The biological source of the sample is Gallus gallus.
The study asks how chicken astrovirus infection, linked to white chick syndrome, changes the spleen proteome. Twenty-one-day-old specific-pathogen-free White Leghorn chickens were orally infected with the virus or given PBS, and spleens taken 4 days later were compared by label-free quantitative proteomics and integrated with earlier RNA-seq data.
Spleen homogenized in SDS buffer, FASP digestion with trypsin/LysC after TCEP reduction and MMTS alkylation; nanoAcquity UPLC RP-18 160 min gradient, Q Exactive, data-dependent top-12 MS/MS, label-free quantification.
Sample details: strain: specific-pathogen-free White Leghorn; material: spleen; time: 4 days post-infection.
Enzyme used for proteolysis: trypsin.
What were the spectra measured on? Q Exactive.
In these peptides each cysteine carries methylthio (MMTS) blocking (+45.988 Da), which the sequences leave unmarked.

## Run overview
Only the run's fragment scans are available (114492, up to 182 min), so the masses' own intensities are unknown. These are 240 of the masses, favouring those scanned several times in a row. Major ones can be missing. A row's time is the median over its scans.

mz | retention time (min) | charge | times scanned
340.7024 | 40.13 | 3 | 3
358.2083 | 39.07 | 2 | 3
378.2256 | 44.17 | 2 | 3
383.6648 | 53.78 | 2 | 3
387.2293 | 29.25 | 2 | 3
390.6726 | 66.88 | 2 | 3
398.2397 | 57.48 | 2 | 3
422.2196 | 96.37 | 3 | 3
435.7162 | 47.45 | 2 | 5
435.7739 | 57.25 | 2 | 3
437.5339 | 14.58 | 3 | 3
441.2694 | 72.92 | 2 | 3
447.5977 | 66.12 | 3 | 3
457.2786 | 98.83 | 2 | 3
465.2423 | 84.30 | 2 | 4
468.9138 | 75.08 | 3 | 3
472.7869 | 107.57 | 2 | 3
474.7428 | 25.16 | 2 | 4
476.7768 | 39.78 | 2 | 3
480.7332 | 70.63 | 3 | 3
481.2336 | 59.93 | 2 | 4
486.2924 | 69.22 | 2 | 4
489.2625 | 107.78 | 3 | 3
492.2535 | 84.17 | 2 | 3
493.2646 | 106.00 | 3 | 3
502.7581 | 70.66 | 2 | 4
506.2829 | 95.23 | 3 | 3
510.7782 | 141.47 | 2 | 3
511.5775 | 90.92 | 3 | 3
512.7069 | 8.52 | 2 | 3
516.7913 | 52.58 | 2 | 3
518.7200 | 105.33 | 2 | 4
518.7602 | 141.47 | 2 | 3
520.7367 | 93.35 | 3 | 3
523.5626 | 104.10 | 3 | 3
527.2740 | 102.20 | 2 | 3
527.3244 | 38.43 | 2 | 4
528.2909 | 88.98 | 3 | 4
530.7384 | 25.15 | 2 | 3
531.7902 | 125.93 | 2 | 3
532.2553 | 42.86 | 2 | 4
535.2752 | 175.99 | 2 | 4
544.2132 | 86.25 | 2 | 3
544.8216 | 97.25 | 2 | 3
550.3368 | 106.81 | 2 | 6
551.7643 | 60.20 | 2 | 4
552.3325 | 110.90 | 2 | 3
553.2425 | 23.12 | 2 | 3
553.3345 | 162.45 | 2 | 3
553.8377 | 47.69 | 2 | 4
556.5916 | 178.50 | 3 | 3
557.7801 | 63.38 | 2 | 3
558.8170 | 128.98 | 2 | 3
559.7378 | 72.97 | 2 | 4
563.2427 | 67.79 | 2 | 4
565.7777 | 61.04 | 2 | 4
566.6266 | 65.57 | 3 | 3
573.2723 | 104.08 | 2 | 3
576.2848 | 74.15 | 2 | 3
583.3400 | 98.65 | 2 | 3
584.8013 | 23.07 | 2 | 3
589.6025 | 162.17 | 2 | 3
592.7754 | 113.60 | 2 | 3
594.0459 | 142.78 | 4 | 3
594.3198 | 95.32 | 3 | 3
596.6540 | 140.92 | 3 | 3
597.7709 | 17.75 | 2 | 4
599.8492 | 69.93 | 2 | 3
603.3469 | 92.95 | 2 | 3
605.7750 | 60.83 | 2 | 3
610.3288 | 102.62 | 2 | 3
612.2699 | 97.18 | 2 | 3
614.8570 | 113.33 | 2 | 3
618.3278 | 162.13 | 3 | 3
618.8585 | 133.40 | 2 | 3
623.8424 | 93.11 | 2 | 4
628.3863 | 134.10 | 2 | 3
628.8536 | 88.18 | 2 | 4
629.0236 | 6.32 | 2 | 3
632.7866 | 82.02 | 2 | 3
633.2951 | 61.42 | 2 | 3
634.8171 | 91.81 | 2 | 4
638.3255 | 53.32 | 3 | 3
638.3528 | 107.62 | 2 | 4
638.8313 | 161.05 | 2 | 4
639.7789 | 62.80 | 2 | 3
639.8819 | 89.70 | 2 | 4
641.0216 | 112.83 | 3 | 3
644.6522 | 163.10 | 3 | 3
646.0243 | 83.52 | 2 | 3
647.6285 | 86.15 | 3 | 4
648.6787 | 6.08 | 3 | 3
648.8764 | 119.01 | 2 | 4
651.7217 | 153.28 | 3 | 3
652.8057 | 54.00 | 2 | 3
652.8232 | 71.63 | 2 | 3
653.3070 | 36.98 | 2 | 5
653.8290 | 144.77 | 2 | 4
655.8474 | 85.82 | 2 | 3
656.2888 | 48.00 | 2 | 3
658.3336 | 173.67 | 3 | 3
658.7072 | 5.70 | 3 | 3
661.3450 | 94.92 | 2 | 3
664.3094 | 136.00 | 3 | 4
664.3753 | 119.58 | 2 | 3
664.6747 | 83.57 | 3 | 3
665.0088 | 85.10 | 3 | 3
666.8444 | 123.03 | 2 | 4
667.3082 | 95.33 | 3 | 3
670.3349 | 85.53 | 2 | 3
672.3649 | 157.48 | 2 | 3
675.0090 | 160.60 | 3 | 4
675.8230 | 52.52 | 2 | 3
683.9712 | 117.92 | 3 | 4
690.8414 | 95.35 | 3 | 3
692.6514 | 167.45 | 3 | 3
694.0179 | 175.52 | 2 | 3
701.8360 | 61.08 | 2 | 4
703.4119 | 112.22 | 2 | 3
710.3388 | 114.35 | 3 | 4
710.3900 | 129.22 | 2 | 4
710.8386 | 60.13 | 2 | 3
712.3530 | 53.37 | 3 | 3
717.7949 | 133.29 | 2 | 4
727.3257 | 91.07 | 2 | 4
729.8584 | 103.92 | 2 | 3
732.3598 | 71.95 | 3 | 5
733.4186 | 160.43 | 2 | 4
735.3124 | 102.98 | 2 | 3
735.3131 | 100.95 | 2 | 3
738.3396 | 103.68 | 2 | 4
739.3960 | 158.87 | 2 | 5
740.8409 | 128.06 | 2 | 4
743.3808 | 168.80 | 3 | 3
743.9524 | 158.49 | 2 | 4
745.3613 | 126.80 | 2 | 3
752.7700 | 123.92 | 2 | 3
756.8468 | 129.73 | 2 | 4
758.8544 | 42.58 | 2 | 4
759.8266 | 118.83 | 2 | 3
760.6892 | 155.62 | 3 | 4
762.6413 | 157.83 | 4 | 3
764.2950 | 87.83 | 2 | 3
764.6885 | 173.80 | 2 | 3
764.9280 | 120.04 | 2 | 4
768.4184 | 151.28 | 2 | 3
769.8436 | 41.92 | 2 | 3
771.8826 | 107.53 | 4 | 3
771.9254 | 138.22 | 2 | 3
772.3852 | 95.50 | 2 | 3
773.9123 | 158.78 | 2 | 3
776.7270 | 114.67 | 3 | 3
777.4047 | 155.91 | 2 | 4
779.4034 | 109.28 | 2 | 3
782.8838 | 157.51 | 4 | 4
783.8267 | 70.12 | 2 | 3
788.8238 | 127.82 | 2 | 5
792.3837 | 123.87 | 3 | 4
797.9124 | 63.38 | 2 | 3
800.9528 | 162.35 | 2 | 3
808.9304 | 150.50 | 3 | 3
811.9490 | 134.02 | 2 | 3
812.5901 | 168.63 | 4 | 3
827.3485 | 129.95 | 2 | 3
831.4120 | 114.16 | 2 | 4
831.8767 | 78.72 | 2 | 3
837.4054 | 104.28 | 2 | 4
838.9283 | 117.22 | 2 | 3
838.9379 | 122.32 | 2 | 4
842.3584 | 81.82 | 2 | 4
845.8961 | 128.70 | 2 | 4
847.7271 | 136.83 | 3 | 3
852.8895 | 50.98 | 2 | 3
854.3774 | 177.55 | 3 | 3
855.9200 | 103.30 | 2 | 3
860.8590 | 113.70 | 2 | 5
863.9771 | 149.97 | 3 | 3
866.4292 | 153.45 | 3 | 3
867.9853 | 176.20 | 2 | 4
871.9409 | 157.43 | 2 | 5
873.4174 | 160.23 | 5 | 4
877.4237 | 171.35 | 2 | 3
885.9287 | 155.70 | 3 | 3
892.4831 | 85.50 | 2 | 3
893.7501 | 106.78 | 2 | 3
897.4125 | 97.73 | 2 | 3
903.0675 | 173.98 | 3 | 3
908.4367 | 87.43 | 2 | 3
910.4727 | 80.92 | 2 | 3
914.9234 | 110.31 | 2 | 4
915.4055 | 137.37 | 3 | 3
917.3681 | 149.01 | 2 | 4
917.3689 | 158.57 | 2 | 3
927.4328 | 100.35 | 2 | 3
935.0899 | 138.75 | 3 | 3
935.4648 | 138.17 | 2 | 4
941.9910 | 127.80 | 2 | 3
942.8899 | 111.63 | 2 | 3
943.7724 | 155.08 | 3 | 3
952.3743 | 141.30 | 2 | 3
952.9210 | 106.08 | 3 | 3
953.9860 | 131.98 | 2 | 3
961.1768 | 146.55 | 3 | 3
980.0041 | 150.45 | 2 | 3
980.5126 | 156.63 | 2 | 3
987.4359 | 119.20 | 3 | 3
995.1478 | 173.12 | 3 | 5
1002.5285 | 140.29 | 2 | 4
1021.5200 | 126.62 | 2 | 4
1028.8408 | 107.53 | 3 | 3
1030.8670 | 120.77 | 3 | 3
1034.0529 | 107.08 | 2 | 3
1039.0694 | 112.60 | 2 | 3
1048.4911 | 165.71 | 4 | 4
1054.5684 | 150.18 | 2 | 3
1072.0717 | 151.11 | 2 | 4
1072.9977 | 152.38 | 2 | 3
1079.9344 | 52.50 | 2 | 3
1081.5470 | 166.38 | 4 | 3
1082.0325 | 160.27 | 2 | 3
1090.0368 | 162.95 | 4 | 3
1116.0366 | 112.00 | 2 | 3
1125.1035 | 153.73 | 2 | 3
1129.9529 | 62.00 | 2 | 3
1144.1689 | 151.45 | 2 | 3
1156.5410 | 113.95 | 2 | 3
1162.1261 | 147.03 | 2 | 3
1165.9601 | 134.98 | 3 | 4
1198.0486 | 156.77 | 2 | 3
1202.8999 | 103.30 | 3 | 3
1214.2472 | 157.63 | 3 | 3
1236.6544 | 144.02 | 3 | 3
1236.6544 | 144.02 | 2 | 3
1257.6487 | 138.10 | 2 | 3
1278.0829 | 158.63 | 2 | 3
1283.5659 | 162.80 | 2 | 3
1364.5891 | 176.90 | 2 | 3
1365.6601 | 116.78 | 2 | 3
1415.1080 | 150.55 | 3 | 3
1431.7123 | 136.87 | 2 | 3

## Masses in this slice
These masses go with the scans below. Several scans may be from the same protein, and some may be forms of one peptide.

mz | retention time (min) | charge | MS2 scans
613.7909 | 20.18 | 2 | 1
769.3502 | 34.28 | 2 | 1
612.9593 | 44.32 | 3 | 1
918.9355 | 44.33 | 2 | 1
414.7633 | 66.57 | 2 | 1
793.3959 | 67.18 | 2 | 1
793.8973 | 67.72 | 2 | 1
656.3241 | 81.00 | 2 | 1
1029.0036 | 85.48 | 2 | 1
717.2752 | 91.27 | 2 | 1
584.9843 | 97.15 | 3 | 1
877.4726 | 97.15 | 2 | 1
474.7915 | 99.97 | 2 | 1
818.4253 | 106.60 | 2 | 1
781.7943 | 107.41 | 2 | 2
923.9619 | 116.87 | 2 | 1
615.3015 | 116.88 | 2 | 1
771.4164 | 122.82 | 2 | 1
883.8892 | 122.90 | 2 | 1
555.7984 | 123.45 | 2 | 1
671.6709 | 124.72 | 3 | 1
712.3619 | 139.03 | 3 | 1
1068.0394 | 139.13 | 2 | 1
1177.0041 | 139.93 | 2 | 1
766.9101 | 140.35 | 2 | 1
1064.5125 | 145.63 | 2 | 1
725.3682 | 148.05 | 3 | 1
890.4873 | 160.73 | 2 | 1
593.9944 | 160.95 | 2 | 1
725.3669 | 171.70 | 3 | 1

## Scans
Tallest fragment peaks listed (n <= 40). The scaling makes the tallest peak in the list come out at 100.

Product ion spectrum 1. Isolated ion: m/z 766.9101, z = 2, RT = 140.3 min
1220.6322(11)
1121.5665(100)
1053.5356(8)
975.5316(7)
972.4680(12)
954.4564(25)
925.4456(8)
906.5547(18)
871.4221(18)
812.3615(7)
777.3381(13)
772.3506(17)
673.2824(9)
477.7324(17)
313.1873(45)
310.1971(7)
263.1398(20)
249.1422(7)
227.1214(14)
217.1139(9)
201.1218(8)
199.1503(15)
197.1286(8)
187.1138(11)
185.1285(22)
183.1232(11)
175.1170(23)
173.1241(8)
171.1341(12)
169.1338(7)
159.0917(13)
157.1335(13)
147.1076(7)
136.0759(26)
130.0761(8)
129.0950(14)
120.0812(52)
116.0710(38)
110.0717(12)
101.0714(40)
Assigned peaks:
ion	m/z
y1	175.1170
y6	812.3615
y7	925.4456
y9	1121.5665
y10	1220.6322
b2	185.1285
b3	313.1873
a2	157.1335
imm. Q	101.0714
imm. Y	136.0759
Sequence: ALQVPVLVEYMDR
Match probability: 0.99
Close rivals: n/a
Protein: ubiquitinyl hydrolase 1 (OTUB1, A0A8V0X5G9)

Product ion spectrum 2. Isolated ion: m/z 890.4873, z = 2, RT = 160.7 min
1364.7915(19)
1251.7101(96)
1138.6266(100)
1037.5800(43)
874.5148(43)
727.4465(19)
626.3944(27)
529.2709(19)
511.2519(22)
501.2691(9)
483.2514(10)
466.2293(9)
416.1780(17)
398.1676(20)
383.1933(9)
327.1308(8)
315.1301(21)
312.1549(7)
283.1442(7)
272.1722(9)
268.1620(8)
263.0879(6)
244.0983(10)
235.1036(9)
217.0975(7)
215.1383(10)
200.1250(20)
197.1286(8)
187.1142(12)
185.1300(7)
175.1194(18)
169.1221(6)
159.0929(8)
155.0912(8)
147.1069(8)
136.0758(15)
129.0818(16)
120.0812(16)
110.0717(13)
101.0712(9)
Assigned peaks:
ion	m/z
y1	175.1194
y5	626.3944
y6	727.4465
y7	874.5148
y8	1037.5800
y9	1138.6266
y10	1251.7101
y11	1364.7915
b4	315.1301
b5	416.1780
b5-H2O	398.1676
b6-H2O	511.2519
a2	101.0712
int. TI-H2O	197.1286
int. TI	215.1383
imm. F	120.0812
imm. Y	136.0758
Sequence: AGADTIITYFTPQLLR
Match probability: 0.99
Close rivals: n/a
Protein: Delta-aminolevulinic acid dehydratase (HDHD3, A0A8V1AB74)

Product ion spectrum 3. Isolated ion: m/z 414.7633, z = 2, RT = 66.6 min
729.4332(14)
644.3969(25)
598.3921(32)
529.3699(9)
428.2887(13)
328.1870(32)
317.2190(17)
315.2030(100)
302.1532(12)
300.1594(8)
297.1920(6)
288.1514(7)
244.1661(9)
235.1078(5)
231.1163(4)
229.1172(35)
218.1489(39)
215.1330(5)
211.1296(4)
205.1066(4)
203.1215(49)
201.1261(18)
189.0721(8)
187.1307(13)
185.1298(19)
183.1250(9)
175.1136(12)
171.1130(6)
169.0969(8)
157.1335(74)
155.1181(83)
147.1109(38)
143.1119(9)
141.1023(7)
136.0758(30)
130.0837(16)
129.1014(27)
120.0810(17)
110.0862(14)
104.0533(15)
Assigned peaks:
ion	m/z
y1	147.1109
y2	218.1489
y3	317.2190
y5	529.3699
y6	644.3969
b2	185.1298
b3	300.1594
y1-H2O	129.1014
y1-NH3	130.0837
y2-NH3	201.1261
a2	157.1335
int. DLV	328.1870
Sequence: ALDLVVAK
Match probability: 0.98
Close rivals: n/a
Protein: 26S proteasome non-ATPase regulatory subunit 3 (PSMD3, A0A8V0ZTT4)
Probable second peptide in the scan: VMGLLPAK, charge 2, m/z 414.75; its peaks: b2 231.1163, y3 315.2030, y4 428.2887, y6 598.3921, y7 729.4332

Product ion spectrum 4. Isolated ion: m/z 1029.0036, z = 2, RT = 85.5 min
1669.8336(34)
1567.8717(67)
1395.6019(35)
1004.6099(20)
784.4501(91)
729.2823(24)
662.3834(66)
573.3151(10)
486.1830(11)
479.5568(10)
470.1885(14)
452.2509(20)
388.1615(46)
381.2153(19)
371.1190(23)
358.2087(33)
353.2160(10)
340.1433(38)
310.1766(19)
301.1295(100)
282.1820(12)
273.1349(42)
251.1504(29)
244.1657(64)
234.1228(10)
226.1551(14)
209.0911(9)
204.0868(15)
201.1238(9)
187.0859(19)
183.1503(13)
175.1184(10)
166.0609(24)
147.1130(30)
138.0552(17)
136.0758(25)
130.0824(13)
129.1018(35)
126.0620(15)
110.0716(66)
Assigned peaks:
ion	m/z
y1	147.1130
y2	310.1766
y3	381.2153
y4	452.2509
y6	662.3834
y16	1669.8336
b2	301.1295
b3	388.1615
b6	729.2823
b13	1395.6019
y1-H2O	129.1018
a2	273.1349
int. PIA	282.1820
int. PIAA	353.2160
imm. H	110.0716
imm. Y	136.0758
Sequence: HYSPEDGPGLDVQPIAAYK
Match probability: 0.90
Close rivals: n/a
Protein: non-specific serine/threonine protein kinase (AAK1, A0A8V0Z2Z3)

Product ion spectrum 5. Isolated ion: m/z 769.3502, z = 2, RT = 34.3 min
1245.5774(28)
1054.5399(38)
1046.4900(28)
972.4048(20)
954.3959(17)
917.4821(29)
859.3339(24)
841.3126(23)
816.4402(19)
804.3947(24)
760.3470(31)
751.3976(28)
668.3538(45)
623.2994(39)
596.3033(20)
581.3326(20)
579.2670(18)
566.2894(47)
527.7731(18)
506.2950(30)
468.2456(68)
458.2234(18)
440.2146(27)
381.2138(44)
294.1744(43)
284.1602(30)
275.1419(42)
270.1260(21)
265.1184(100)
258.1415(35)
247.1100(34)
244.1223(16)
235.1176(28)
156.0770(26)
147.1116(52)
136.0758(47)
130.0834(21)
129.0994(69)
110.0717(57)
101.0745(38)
Assigned peaks:
ion	m/z
y1	147.1116
y4	566.2894
y6	816.4402
y8	1046.4900
y10	1245.5774
y10²⁺	623.2994
b7	859.3339
b8	972.4048
y2-NH3	258.1415
y9-NH3²⁺	579.2670
b7-H2O	841.3126
b8-H2O	954.3959
a2	265.1184
precursor-H2O²⁺	760.3470
imm. H	110.0717
imm. Y	136.0758
Sequence: EYAQDDHIYQQK
Match probability: 0.99
Close rivals: n/a
Protein: ubiquitinyl hydrolase 1 (OTUB1, A0A8V0X5G9)

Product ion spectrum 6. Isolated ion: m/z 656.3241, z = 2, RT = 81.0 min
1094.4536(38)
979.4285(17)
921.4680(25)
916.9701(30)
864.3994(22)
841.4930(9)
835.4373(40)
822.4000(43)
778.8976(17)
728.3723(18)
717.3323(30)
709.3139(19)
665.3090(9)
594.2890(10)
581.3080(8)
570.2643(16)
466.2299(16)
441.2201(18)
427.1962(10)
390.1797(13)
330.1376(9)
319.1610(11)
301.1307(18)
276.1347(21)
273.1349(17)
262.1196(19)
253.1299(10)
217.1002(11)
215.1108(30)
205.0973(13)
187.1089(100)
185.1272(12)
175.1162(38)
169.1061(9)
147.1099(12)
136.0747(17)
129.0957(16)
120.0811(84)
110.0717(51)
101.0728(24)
Assigned peaks:
ion	m/z
y3	319.1610
y4	466.2299
y5	594.2890
y6	709.3139
y7	822.4000
y8	921.4680
b2	262.1196
b3	390.1797
imm. F	120.0811
Sequence: FNQVLDQFGDK at M+1
Match probability: 0.99
Close rivals: n/a
Protein: 26S proteasome non-ATPase regulatory subunit 3 (PSMD3, A0A8V0ZTT4)

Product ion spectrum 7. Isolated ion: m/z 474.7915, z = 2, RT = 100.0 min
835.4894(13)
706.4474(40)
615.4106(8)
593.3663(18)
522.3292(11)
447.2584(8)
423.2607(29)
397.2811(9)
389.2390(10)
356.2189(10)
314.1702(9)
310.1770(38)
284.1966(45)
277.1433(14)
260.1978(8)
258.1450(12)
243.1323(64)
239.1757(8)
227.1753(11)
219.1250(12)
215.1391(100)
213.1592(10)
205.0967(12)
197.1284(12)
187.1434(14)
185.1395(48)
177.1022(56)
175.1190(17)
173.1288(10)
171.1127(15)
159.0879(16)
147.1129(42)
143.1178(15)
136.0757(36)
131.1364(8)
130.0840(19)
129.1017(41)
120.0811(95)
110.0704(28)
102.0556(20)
Assigned peaks:
ion	m/z
y1	147.1129
y2	310.1770
y3	423.2607
y4	522.3292
y5	593.3663
y6	706.4474
y7	835.4894
b2	243.1323
b3	356.2189
y1-H2O	129.1017
y1-NH3	130.0840
a2	215.1391
int. AV-CO	143.1178
int. AV	171.1127
int. VL	213.1592
int. LAV	284.1966
int. ELA	314.1702
int. LAVL	397.2811
int. AVLY	447.2584
imm. E	102.0556
imm. Y	136.0757
Sequence: LELAVLYK
Match probability: 0.99
Close rivals: n/a
Protein: ubiquitinyl hydrolase 1 (OTUB1, A0A8V0X5G9)

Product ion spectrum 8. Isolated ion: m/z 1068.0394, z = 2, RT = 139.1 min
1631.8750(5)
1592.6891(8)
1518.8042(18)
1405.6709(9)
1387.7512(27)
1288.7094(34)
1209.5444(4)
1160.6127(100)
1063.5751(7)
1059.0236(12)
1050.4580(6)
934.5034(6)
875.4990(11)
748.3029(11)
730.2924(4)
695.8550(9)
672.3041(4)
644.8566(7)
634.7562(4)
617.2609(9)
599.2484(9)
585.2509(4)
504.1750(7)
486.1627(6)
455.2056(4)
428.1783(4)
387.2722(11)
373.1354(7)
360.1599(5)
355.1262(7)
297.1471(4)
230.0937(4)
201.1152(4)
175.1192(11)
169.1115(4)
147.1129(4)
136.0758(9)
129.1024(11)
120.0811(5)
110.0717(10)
Assigned peaks:
ion	m/z
y1	175.1192
y3	387.2722
y7	875.4990
y10	1160.6127
y11	1288.7094
y11²⁺	644.8566
y13	1518.8042
b4	373.1354
b5	504.1750
b6	617.2609
b7	748.3029
b4-H2O	355.1262
b5-H2O	486.1627
b6-H2O	599.2484
b7-H2O	730.2924
precursor-H2O²⁺	1059.0236
int. DML	360.1599
imm. Y	136.0758
Sequence: EGADMLMVKPGMPYLDLVR
Match probability: 0.99
Close rivals: n/a
Protein: Delta-aminolevulinic acid dehydratase (HDHD3, A0A8V1AB74)

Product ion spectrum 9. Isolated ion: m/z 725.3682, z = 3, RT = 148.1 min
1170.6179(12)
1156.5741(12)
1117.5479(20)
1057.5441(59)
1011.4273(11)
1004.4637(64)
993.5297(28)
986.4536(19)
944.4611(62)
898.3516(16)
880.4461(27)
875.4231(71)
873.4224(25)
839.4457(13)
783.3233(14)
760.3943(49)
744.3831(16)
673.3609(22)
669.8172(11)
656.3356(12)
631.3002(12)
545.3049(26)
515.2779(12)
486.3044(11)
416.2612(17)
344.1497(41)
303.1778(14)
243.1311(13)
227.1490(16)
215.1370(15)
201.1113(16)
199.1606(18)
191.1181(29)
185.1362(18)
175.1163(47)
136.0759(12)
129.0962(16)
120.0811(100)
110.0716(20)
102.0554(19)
Assigned peaks:
ion	m/z
y1	175.1163
y2	303.1778
y3	416.2612
y4	545.3049
y5	673.3609
y6	760.3943
y7	875.4231
y8	1004.4637
y9	1117.5479
b6	631.3002
b7	744.3831
b8	873.4224
b9	944.4611
b10	1057.5441
b11	1170.6179
y5-NH3	656.3356
y8-H2O	986.4536
a2	191.1181
imm. E	102.0554
imm. H	110.0716
imm. F	120.0811
Sequence: AFGFAHLEALLEDSQELQR
Match probability: 0.99
Close rivals: n/a
Protein: ubiquitinyl hydrolase 1 (OTUB1, A0A8V0X5G9)

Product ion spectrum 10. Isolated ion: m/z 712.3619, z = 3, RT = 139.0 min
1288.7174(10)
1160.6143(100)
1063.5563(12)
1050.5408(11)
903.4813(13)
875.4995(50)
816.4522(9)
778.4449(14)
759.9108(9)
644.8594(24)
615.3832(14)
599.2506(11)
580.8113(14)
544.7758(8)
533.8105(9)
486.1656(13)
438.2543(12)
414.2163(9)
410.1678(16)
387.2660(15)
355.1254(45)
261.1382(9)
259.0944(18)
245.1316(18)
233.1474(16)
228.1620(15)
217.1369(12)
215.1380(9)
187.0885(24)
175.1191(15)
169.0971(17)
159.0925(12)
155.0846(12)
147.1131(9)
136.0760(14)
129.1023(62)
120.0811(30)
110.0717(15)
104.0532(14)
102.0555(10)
Same neutral mass as scan 8, in a different charge state and at about the same time. The peaks in common include that scan's y1, y3, y7, y10, y11 and y11²⁺.
Assigned peaks:
ion	m/z
y1	175.1191
y3	387.2660
y5	615.3832
y6	778.4449
y7	875.4995
y7²⁺	438.2543
y9	1063.5563
y10	1160.6143
y10²⁺	580.8113
y11	1288.7174
y11²⁺	644.8594
y13²⁺	759.9108
y14²⁺	816.4522
b4-H2O	355.1254
b5-H2O	486.1656
b6-H2O	599.2506
a1	102.0555
int. ML-CO	217.1369
int. ML	245.1316
int. KPGM	414.2163
imm. M	104.0532
imm. Y	136.0760
Sequence: EGADMLMVKPGMPYLDLVR
Match probability: 0.99
Close rivals: n/a
Protein: Delta-aminolevulinic acid dehydratase (HDHD3, A0A8V1AB74)

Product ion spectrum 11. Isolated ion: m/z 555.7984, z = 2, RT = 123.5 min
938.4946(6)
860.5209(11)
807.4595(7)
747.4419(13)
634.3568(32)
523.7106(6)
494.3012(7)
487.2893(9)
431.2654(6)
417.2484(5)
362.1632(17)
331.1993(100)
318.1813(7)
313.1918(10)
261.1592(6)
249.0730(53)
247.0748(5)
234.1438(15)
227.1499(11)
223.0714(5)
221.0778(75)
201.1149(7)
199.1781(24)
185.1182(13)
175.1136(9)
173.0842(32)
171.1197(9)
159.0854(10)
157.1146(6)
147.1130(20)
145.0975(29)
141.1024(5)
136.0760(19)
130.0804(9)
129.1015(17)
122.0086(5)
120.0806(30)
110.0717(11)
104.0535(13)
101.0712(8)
Assigned peaks:
ion	m/z
y1	147.1130
y2	234.1438
y3	331.1993
y5	487.2893
y6	634.3568
y7	747.4419
y8	860.5209
b2	249.0730
b3	362.1632
y1-H2O	129.1015
y3-H2O	313.1918
a1	122.0086
a2	221.0778
int. IF	261.1592
int. IFG	318.1813
int. IFGV	417.2484
int. LIFG	431.2654
imm. F	120.0806
Sequence: CVLIFGVPSK at M+2
Match probability: 0.90
Close rivals: n/a
Protein: Delta-aminolevulinic acid dehydratase (HDHD3, A0A8V1AB74)

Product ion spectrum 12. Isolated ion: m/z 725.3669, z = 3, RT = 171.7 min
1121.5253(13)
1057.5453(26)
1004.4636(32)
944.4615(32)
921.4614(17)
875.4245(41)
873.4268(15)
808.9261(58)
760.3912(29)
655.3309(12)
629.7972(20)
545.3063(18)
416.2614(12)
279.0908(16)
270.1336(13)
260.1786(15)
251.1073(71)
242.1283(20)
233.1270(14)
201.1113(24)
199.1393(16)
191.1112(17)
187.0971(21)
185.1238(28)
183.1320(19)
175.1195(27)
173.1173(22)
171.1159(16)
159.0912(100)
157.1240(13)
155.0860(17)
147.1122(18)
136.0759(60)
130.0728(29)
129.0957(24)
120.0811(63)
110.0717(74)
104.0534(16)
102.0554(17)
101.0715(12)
The same precursor as scan 9, but 24 min later. Recurring here: scan 9's b9, b10, y1, y3, y4, y6, y7 and y8.
Assigned peaks:
ion	m/z
y1	175.1195
y3	416.2614
y4	545.3063
y6	760.3912
y7	875.4245
y8	1004.4636
b8	873.4268
b9	944.4615
b10	1057.5453
imm. Q	101.0715
imm. E	102.0554
imm. H	110.0717
imm. F	120.0811
Sequence: AFGFAHLEALLEDSQELQR
Match probability: 0.99
Close rivals: n/a
Protein: ubiquitinyl hydrolase 1 (OTUB1, A0A8V0X5G9)

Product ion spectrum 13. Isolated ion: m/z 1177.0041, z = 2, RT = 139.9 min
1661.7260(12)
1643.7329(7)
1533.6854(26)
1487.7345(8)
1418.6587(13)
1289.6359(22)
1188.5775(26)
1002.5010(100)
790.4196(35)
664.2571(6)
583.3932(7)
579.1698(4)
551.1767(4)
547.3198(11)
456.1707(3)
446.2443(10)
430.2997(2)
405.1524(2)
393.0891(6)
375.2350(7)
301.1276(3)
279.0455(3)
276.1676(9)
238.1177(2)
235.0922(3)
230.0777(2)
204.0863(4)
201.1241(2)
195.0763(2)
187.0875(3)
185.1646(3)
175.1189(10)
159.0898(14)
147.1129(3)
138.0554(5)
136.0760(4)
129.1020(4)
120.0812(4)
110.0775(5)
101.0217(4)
Assigned peaks:
ion	m/z
y1	175.1189
y2	276.1676
y3	375.2350
y5	547.3198
y7	790.4196
y9	1002.5010
y10	1188.5775
y11	1289.6359
y12	1418.6587
y13	1533.6854
y14-H2O	1643.7329
a2	235.0922
int. VT	201.1241
int. CE	279.0455
int. GGW	301.1276
int. CEGG	393.0891
imm. W	159.0898
Sequence: ICEGGWQDETWPDGWTAVTR
Match probability: 0.99
Close rivals: n/a
Protein: Methionine aminopeptidase 1 (METAP1, Q5ZIM5)

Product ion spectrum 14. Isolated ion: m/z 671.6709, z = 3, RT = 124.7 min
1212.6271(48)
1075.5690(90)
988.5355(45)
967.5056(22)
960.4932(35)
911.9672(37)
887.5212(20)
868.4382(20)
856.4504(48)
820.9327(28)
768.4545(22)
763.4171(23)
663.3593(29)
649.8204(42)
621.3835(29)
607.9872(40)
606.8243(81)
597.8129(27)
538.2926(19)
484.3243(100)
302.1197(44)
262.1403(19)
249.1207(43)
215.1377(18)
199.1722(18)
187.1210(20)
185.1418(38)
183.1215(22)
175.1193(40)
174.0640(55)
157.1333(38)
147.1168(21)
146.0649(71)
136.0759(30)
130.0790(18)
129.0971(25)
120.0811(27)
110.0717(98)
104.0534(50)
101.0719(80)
Assigned peaks:
ion	m/z
y1	175.1193
y4	484.3243
y5	621.3835
y6	768.4545
y8	988.5355
y9	1075.5690
y9²⁺	538.2926
y10	1212.6271
y11²⁺	663.3593
y13²⁺	763.4171
y14²⁺	820.9327
y15²⁺	856.4504
b2	302.1197
y10-H2O²⁺	597.8129
y16-NH3²⁺	911.9672
a1	146.0649
imm. Q	101.0719
imm. M	104.0534
imm. H	110.0717
imm. F	120.0811
imm. Y	136.0759
Sequence: (ac)-MQADSLLHSGYFHPVLR
Match probability: 0.99
Close rivals: n/a
Protein: Delta-aminolevulinic acid dehydratase (HDHD3, A0A8V1AB74)

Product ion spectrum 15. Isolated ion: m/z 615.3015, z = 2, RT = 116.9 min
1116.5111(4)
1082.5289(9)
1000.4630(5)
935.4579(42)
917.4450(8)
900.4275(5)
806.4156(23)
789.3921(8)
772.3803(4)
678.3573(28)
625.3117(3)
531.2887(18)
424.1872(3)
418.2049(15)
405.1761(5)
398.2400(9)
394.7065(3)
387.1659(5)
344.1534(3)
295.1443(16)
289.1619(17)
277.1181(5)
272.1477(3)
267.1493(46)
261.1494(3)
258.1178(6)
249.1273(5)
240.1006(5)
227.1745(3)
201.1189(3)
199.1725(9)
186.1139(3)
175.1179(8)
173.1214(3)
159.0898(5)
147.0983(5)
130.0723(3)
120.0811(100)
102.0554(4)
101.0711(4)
Assigned peaks:
ion	m/z
y1	175.1179
y3	289.1619
y4	418.2049
y5	531.2887
y6	678.3573
y7	806.4156
y8	935.4579
y9	1082.5289
b2	295.1443
b3	424.1872
y7-NH3	789.3921
y7-H2O²⁺	394.7065
y8-H2O	917.4450
a2	267.1493
int. FE	277.1181
int. FEQ-H2O	387.1659
int. FEQ	405.1761
imm. Q	101.0711
imm. E	102.0554
imm. F	120.0811
Sequence: FFEQFLEGGR
Match probability: 0.99
Close rivals: n/a
Protein: ubiquitinyl hydrolase 1 (OTUB1, A0A8V0X5G9)

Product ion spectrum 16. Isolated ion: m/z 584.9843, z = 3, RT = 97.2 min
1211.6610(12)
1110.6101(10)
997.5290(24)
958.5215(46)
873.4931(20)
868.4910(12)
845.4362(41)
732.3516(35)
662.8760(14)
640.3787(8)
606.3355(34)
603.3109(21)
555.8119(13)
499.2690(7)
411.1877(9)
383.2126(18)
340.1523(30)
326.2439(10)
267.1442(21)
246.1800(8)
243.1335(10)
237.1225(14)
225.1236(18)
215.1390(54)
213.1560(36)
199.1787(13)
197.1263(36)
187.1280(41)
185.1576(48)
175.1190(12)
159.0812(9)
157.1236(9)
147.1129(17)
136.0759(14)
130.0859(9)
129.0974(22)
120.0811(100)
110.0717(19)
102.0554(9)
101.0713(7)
Assigned peaks:
ion	m/z
y1	147.1129
y2	246.1800
y5	640.3787
y7	868.4910
y8	997.5290
y8²⁺	499.2690
y9	1110.6101
y9²⁺	555.8119
y10	1211.6610
y10²⁺	606.3355
y11²⁺	662.8760
b2	243.1335
y1-NH3	130.0859
b2-H2O	225.1236
b3-H2O	340.1523
b4-H2O	411.1877
a1	102.0554
a2	215.1390
imm. H	110.0717
Sequence: ELDAITLEDIKEHVK
Match probability: 0.99
Close rivals: n/a
Protein: 26S proteasome non-ATPase regulatory subunit 3 (PSMD3, A0A8V0ZTT4)
Probable second peptide in the scan: LVILEGELER, charge 2, m/z 585.84; its peaks: y1 175.1190, b3 326.2439, y5 603.3109, y6 732.3516, y7 845.4362, y8 958.5215

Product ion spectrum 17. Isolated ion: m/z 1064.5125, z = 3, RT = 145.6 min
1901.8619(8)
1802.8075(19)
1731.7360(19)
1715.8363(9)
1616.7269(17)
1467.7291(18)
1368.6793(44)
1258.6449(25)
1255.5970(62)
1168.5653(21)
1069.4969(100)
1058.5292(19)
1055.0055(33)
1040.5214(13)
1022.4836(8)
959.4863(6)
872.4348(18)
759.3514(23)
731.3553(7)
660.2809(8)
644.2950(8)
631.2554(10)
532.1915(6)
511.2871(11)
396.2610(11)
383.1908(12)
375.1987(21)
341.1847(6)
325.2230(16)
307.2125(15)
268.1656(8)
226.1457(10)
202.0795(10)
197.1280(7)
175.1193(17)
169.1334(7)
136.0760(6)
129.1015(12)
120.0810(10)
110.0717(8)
Assigned peaks: none made
Sequence: unknown

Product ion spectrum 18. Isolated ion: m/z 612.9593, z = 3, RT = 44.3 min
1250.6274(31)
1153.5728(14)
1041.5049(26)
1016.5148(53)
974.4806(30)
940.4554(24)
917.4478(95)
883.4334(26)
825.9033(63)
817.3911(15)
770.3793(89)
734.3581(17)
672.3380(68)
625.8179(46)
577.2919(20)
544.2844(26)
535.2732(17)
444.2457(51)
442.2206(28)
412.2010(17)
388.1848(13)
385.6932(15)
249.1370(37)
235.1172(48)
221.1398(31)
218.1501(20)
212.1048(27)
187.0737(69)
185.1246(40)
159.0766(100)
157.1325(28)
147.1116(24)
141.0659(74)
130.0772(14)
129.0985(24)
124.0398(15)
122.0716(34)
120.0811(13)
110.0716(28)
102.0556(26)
Assigned peaks:
ion	m/z
y5	544.2844
y7	770.3793
y7²⁺	385.6932
y8	917.4478
y9	1016.5148
y10	1153.5728
y10²⁺	577.2919
y11	1250.6274
y11²⁺	625.8179
y16²⁺	825.9033
b2	187.0737
y16-NH3²⁺	817.3911
a2	159.0766
int. NP	212.1048
int. PH	235.1172
imm. E	102.0556
imm. H	110.0716
imm. F	120.0811
Sequence: GEGGATNPHVFPEGSQPR
Match probability: 0.90
Close rivals: n/a
Protein: ubiquitinyl hydrolase 1 (OTUB1, A0A8V0X5G9)
Probable second peptide in the scan: IATGPNPMPEAK, charge 2, m/z 613.32; its peaks: y1 147.1116, y2 218.1501, y4 444.2457, y6 672.3380, y8 883.4334, y9 940.4554, y10 1041.5049

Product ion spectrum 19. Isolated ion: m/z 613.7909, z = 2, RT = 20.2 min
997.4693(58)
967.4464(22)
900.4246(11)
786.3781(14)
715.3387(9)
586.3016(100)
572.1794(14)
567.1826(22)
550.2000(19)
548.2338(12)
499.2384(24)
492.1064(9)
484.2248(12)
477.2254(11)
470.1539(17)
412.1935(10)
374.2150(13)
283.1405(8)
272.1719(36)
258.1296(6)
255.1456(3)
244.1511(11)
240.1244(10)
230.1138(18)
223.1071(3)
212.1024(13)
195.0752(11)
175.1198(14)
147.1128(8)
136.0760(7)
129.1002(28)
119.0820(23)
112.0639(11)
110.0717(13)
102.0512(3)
Assigned peaks:
ion	m/z
y1	175.1198
y4	374.2150
y6	586.3016
y7	715.3387
y8	786.3781
y9	900.4246
y10	997.4693
y10²⁺	499.2384
b2	230.1138
b2-H2O	212.1024
int. PNA	283.1405
Sequence: TQPNAEPDGAAR
Match probability: 0.99
Close rivals: n/a
Protein: non-specific serine/threonine protein kinase (AAK1, A0A8V0Z2Z3)

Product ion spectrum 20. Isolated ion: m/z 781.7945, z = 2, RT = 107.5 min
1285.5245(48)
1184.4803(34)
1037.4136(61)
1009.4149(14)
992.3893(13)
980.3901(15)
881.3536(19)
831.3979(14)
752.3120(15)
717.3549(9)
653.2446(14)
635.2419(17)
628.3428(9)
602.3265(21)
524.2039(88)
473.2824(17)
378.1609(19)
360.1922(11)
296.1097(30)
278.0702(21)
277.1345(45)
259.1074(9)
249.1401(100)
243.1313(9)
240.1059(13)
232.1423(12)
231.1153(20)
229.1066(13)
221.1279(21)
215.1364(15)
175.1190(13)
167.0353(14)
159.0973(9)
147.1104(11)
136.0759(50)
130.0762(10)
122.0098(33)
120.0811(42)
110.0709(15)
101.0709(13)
Assigned peaks:
ion	m/z
y1	147.1104
y2	296.1097
y4	524.2039
y5	653.2446
y6	752.3120
y7	881.3536
y8	1009.4149
y8-NH3	992.3893
b2-H2O	259.1074
imm. Q	101.0709
imm. F	120.0811
Sequence: EFCQQEVEPMCK
Match probability: 0.99
Close rivals: n/a
Protein: ubiquitinyl hydrolase 1 (OTUB1, A0A8V0X5G9)

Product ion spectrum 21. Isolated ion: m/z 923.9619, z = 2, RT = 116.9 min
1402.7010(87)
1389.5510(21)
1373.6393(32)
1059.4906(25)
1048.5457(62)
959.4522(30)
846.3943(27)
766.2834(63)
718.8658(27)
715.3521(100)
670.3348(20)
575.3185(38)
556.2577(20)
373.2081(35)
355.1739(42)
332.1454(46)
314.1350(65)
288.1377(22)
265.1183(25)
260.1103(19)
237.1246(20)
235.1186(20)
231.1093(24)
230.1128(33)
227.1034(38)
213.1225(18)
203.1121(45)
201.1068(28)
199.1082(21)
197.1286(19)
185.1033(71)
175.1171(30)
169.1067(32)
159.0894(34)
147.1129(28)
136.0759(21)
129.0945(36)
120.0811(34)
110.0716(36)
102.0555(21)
Assigned peaks:
ion	m/z
y1	147.1129
y5	575.3185
y10	1048.5457
y14	1402.7010
b3	332.1454
b3-H2O	314.1350
int. ASA	230.1128
imm. E	102.0555
imm. F	120.0811
Sequence: TTELPAADPFASAPFPSK
Match probability: 0.90
Close rivals: n/a
Protein: non-specific serine/threonine protein kinase (AAK1, A0A8V0Z2Z3)

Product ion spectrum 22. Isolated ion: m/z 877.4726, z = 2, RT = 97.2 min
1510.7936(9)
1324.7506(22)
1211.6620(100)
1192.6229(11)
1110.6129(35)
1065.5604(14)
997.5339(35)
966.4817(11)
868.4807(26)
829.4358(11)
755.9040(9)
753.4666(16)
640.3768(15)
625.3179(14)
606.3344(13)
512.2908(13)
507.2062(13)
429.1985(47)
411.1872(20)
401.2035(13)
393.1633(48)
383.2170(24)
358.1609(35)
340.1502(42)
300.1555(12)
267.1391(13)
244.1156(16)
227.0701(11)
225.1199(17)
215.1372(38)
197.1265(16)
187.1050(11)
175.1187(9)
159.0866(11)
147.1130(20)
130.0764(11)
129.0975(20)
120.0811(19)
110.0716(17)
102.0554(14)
Assigned peaks:
ion	m/z
y1	147.1130
y4	512.2908
y5	640.3768
y6	753.4666
y7	868.4807
y8	997.5339
y9	1110.6129
y10	1211.6620
y10²⁺	606.3344
y11	1324.7506
y13	1510.7936
y13²⁺	755.9040
b3	358.1609
b4	429.1985
b2-H2O	225.1199
b3-H2O	340.1502
b4-H2O	411.1872
b6-H2O	625.3179
a1	102.0554
a2	215.1372
a4	401.2035
int. LDA	300.1555
imm. H	110.0716
Sequence: ELDAITLEDIKEHVK at M+1
Match probability: 0.99
Close rivals: n/a
Protein: 26S proteasome non-ATPase regulatory subunit 3 (PSMD3, A0A8V0ZTT4)

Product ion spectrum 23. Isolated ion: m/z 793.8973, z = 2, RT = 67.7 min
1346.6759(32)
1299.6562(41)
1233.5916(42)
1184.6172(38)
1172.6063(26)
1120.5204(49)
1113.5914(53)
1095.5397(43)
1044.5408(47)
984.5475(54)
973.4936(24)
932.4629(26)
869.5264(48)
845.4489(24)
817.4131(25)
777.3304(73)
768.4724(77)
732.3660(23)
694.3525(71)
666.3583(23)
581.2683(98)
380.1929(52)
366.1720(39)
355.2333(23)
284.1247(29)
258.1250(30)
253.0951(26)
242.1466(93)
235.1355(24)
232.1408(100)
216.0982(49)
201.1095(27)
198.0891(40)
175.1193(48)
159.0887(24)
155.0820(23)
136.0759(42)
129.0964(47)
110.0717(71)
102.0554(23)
Assigned peaks:
ion	m/z
y1	175.1193
y7	768.4724
y8	869.5264
y9	984.5475
y10	1113.5914
y12	1299.6562
b3	216.0982
b3-H2O	198.0891
imm. E	102.0554
Sequence: GSAADAEDTPAIQAIR at M+1
Match probability: 0.99
Close rivals: n/a
Protein: Delta-aminolevulinic acid dehydratase (HDHD3, A0A8V1AB74)

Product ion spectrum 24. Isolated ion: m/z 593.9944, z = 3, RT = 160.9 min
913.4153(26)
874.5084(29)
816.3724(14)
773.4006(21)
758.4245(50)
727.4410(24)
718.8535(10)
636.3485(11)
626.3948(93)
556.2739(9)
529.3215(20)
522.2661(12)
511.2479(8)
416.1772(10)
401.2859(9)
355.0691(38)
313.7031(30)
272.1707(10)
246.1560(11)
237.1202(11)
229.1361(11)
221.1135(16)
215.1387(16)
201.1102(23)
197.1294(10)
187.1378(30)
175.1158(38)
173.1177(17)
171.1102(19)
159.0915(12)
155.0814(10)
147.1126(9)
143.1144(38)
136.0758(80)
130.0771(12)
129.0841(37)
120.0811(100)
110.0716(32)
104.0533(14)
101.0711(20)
The same neutral mass as scan 2, at another charge and at about the same time. Shared peaks include that scan's b5, y1, y5, y6 and y7.
Assigned peaks:
ion	m/z
y1	175.1158
y3	401.2859
y5	626.3948
y5²⁺	313.7031
y6	727.4410
y7	874.5084
b5	416.1772
b6-H2O	511.2479
a2	101.0711
int. TI-H2O	197.1294
int. TI	215.1387
imm. F	120.0811
imm. Y	136.0758
Sequence: AGADTIITYFTPQLLR
Match probability: 0.90
Close rivals: n/a
Protein: Delta-aminolevulinic acid dehydratase (HDHD3, A0A8V1AB74)

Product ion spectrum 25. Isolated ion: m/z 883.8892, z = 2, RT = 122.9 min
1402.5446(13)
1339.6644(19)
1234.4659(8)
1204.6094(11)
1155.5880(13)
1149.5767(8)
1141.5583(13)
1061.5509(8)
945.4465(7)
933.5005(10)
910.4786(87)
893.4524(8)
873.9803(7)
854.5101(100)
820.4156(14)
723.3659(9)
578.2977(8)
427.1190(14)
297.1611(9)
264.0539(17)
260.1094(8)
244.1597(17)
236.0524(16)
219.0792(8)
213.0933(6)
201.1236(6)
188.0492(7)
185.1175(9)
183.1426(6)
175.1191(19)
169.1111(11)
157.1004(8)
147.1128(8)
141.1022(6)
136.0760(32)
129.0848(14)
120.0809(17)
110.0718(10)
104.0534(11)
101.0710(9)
Assigned peaks:
ion	m/z
y1	147.1128
y7	945.4465
y9	1155.5880
y9²⁺	578.2977
y11	1339.6644
a2	236.0524
imm. F	120.0809
imm. Y	136.0760
Sequence: NCYPSPLNYYNFPK at M+1
Match probability: 0.75
Close rivals: something unlisted, 0.25
Protein: Methionine aminopeptidase 1 (METAP1, Q5ZIM5), if the peptide is right

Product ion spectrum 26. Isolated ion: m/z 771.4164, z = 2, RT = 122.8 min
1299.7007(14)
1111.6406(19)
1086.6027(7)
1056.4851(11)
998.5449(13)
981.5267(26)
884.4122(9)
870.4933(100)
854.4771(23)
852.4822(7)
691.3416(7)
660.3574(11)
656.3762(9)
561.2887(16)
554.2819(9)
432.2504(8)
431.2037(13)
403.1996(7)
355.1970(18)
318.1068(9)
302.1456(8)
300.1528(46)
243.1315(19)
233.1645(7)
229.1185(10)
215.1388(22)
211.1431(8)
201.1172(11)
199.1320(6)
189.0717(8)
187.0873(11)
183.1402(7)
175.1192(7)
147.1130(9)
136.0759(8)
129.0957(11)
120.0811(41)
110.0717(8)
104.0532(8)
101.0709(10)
Assigned peaks:
ion	m/z
y1	147.1130
y4	432.2504
y5	561.2887
y6	660.3574
y8	870.4933
y9	998.5449
y10	1111.6406
y12	1299.7007
b2	243.1315
b3	300.1528
b4	431.2037
b9	981.5267
y8-H2O	852.4822
a2	215.1388
a4	403.1996
int. PL	211.1431
int. VE	229.1185
int. PLVED	554.2819
imm. Q	101.0709
imm. M	104.0532
Sequence: LEGMLQPLVEDGLK
Match probability: 0.99
Close rivals: n/a
Protein: Delta-aminolevulinic acid dehydratase (HDHD3, A0A8V1AB74)

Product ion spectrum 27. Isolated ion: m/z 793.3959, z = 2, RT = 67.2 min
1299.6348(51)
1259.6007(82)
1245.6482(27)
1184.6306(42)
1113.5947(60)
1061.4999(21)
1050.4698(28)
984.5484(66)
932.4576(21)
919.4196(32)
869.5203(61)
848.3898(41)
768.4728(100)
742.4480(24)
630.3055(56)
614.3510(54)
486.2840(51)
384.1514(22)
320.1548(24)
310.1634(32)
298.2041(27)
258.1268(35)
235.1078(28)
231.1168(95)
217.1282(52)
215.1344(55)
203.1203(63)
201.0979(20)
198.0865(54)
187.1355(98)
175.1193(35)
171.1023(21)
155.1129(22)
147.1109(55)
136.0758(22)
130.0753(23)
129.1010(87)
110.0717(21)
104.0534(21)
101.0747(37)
Assigned peaks:
ion	m/z
y1	175.1193
y7	768.4728
y8	869.5203
y9	984.5484
y10	1113.5947
y11	1184.6306
b3-H2O	198.0865
b5-H2O	384.1514
Sequence: GSAADAEDTPAIQAIR
Match probability: 0.90
Close rivals: n/a
Protein: Delta-aminolevulinic acid dehydratase (HDHD3, A0A8V1AB74)

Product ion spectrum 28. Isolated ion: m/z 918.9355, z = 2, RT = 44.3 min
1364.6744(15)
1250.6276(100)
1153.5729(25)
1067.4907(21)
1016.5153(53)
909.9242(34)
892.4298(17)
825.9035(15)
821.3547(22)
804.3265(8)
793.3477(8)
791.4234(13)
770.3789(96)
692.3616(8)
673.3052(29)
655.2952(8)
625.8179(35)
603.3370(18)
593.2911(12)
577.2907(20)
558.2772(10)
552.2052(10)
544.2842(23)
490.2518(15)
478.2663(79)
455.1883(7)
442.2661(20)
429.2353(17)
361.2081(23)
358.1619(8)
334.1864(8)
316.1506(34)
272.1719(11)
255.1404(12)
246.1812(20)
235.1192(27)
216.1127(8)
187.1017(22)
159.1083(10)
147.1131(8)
Same neutral mass as scan 18, at another charge and at about the same time. The peaks in common include scan 18's y5, y7, y9, y10, y10²⁺, y11, y11²⁺ and y16²⁺.
Assigned peaks:
ion	m/z
y2	272.1719
y5	544.2842
y7	770.3789
y9	1016.5153
y10	1153.5729
y10²⁺	577.2907
y11	1250.6276
y11²⁺	625.8179
y12	1364.6744
y16²⁺	825.9035
b9	821.3547
b11	1067.4907
b6-H2O	455.1883
b9-NH3	804.3265
precursor-H2O²⁺	909.9242
int. PH	235.1192
int. PHV	334.1864
Sequence: GEGGATNPHVFPEGSQPR
Match probability: 0.90
Close rivals: n/a
Protein: ubiquitinyl hydrolase 1 (OTUB1, A0A8V0X5G9)

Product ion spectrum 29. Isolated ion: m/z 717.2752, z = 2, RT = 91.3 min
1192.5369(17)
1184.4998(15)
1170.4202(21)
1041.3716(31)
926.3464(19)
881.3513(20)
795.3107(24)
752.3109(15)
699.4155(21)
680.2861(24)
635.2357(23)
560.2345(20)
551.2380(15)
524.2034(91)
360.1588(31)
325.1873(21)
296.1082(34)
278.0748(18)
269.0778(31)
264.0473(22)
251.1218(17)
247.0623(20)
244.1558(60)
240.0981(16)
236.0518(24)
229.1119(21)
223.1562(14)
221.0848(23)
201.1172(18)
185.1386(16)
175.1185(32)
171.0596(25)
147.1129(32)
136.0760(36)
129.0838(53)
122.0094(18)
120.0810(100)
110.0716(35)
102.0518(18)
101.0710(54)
Compared with scan 20, the neutral mass is about 129.04 Da lighter. Shared peaks include that scan's y1, y2, y4, y6 and y7.
Assigned peaks:
ion	m/z
y1	147.1129
y2	296.1082
y4	524.2034
y6	752.3109
y7	881.3513
y5-H2O	635.2357
y9-H2O²⁺	560.2345
a2	269.0778
imm. Q	101.0710
imm. F	120.0810
Sequence: FCQQEVEPMCK
Match probability: 0.99
Close rivals: n/a
Protein: ubiquitinyl hydrolase 1 (OTUB1, A0A8V0X5G9)

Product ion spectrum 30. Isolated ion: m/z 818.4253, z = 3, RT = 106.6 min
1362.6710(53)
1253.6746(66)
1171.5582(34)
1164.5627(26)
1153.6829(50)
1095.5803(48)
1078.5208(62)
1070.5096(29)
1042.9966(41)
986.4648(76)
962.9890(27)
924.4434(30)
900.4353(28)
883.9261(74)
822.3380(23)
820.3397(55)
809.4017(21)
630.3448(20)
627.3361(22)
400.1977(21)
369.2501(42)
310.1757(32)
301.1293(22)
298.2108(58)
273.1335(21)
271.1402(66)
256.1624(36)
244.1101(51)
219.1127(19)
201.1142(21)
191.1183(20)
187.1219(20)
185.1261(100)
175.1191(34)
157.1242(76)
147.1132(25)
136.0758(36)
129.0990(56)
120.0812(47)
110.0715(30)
Assigned peaks:
ion	m/z
y1	147.1132
y2	310.1757
y11	1164.5627
y13	1362.6710
y17²⁺	900.4353
y19²⁺	986.4648
y20²⁺	1042.9966
y21²⁺	1078.5208
b2	185.1261
b3	298.2108
b4	369.2501
int. AIA	256.1624
imm. H	110.0715
imm. Y	136.0758
Sequence: LAIALGDSVNHPTPMAAAANEVYK
Match probability: 0.90
Close rivals: n/a
Protein: Cytokine-like nuclear factor N-PAC (GLYR1, Q5ZLS7)

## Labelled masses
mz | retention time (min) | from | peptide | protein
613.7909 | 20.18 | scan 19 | TQPNAEPDGAAR | AAK1
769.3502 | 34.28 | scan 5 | EYAQDDHIYQQK | OTUB1
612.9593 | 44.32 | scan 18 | GEGGATNPHVFPEGSQPR | OTUB1
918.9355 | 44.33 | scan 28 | GEGGATNPHVFPEGSQPR | OTUB1
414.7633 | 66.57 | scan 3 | ALDLVVAK | PSMD3
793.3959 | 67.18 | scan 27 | GSAADAEDTPAIQAIR | HDHD3
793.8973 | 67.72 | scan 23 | GSAADAEDTPAIQAIR at M+1 | HDHD3
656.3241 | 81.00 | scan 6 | FNQVLDQFGDK at M+1 | PSMD3
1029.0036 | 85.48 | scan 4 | HYSPEDGPGLDVQPIAAYK | AAK1
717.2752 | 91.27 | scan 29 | FCQQEVEPMCK | OTUB1
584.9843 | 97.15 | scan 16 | ELDAITLEDIKEHVK | PSMD3
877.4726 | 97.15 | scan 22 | ELDAITLEDIKEHVK at M+1 | PSMD3
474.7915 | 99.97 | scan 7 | LELAVLYK | OTUB1
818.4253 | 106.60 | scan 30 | LAIALGDSVNHPTPMAAAANEVYK | GLYR1
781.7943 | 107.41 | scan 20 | EFCQQEVEPMCK | OTUB1
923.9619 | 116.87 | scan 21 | TTELPAADPFASAPFPSK | AAK1
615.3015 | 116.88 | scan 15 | FFEQFLEGGR | OTUB1
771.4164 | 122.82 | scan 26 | LEGMLQPLVEDGLK | HDHD3
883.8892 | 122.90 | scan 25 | NCYPSPLNYYNFPK at M+1 (uncertain) | METAP1, if the peptide is right
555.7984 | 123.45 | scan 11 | CVLIFGVPSK at M+2 | HDHD3
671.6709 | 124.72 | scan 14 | (ac)-MQADSLLHSGYFHPVLR | HDHD3
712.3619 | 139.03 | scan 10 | EGADMLMVKPGMPYLDLVR | HDHD3
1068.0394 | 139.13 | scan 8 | EGADMLMVKPGMPYLDLVR | HDHD3
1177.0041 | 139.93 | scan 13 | ICEGGWQDETWPDGWTAVTR | METAP1
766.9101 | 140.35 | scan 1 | ALQVPVLVEYMDR | OTUB1
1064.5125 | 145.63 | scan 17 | unknown | -
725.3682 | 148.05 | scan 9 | AFGFAHLEALLEDSQELQR | OTUB1
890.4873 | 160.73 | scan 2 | AGADTIITYFTPQLLR | HDHD3
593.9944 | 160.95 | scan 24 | AGADTIITYFTPQLLR | HDHD3
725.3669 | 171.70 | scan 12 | AFGFAHLEALLEDSQELQR | OTUB1

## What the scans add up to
- Scans 1, 5, 7, 9, 12, 15, 18, 20, 28 and 29: 8 peptides of ubiquitinyl hydrolase 1 (OTUB1, A0A8V0X5G9). These scans cover residues 123-142, 166-184, 260-269, 273-284 and 297-327 of its 342 residues.
- Scans 2, 8, 10, 11, 14, 23, 24, 26 and 27: 6 peptides of Delta-aminolevulinic acid dehydratase (HDHD3, A0A8V1AB74). These scans cover residues 1-17, 61-84, 91-106, 244-262 and 310-325 of its 558 residues.
- Scans 3, 6, 16 and 22: 3 peptides of 26S proteasome non-ATPase regulatory subunit 3 (PSMD3, A0A8V0ZTT4). These scans cover residues 51-65, 187-194 and 360-370 of its 606 residues.
- Scans 4, 19 and 21: 3 peptides of non-specific serine/threonine protein kinase (AAK1, A0A8V0Z2Z3). These scans cover residues 944-955, 1210-1228 and 1251-1268 of its 1274 residues.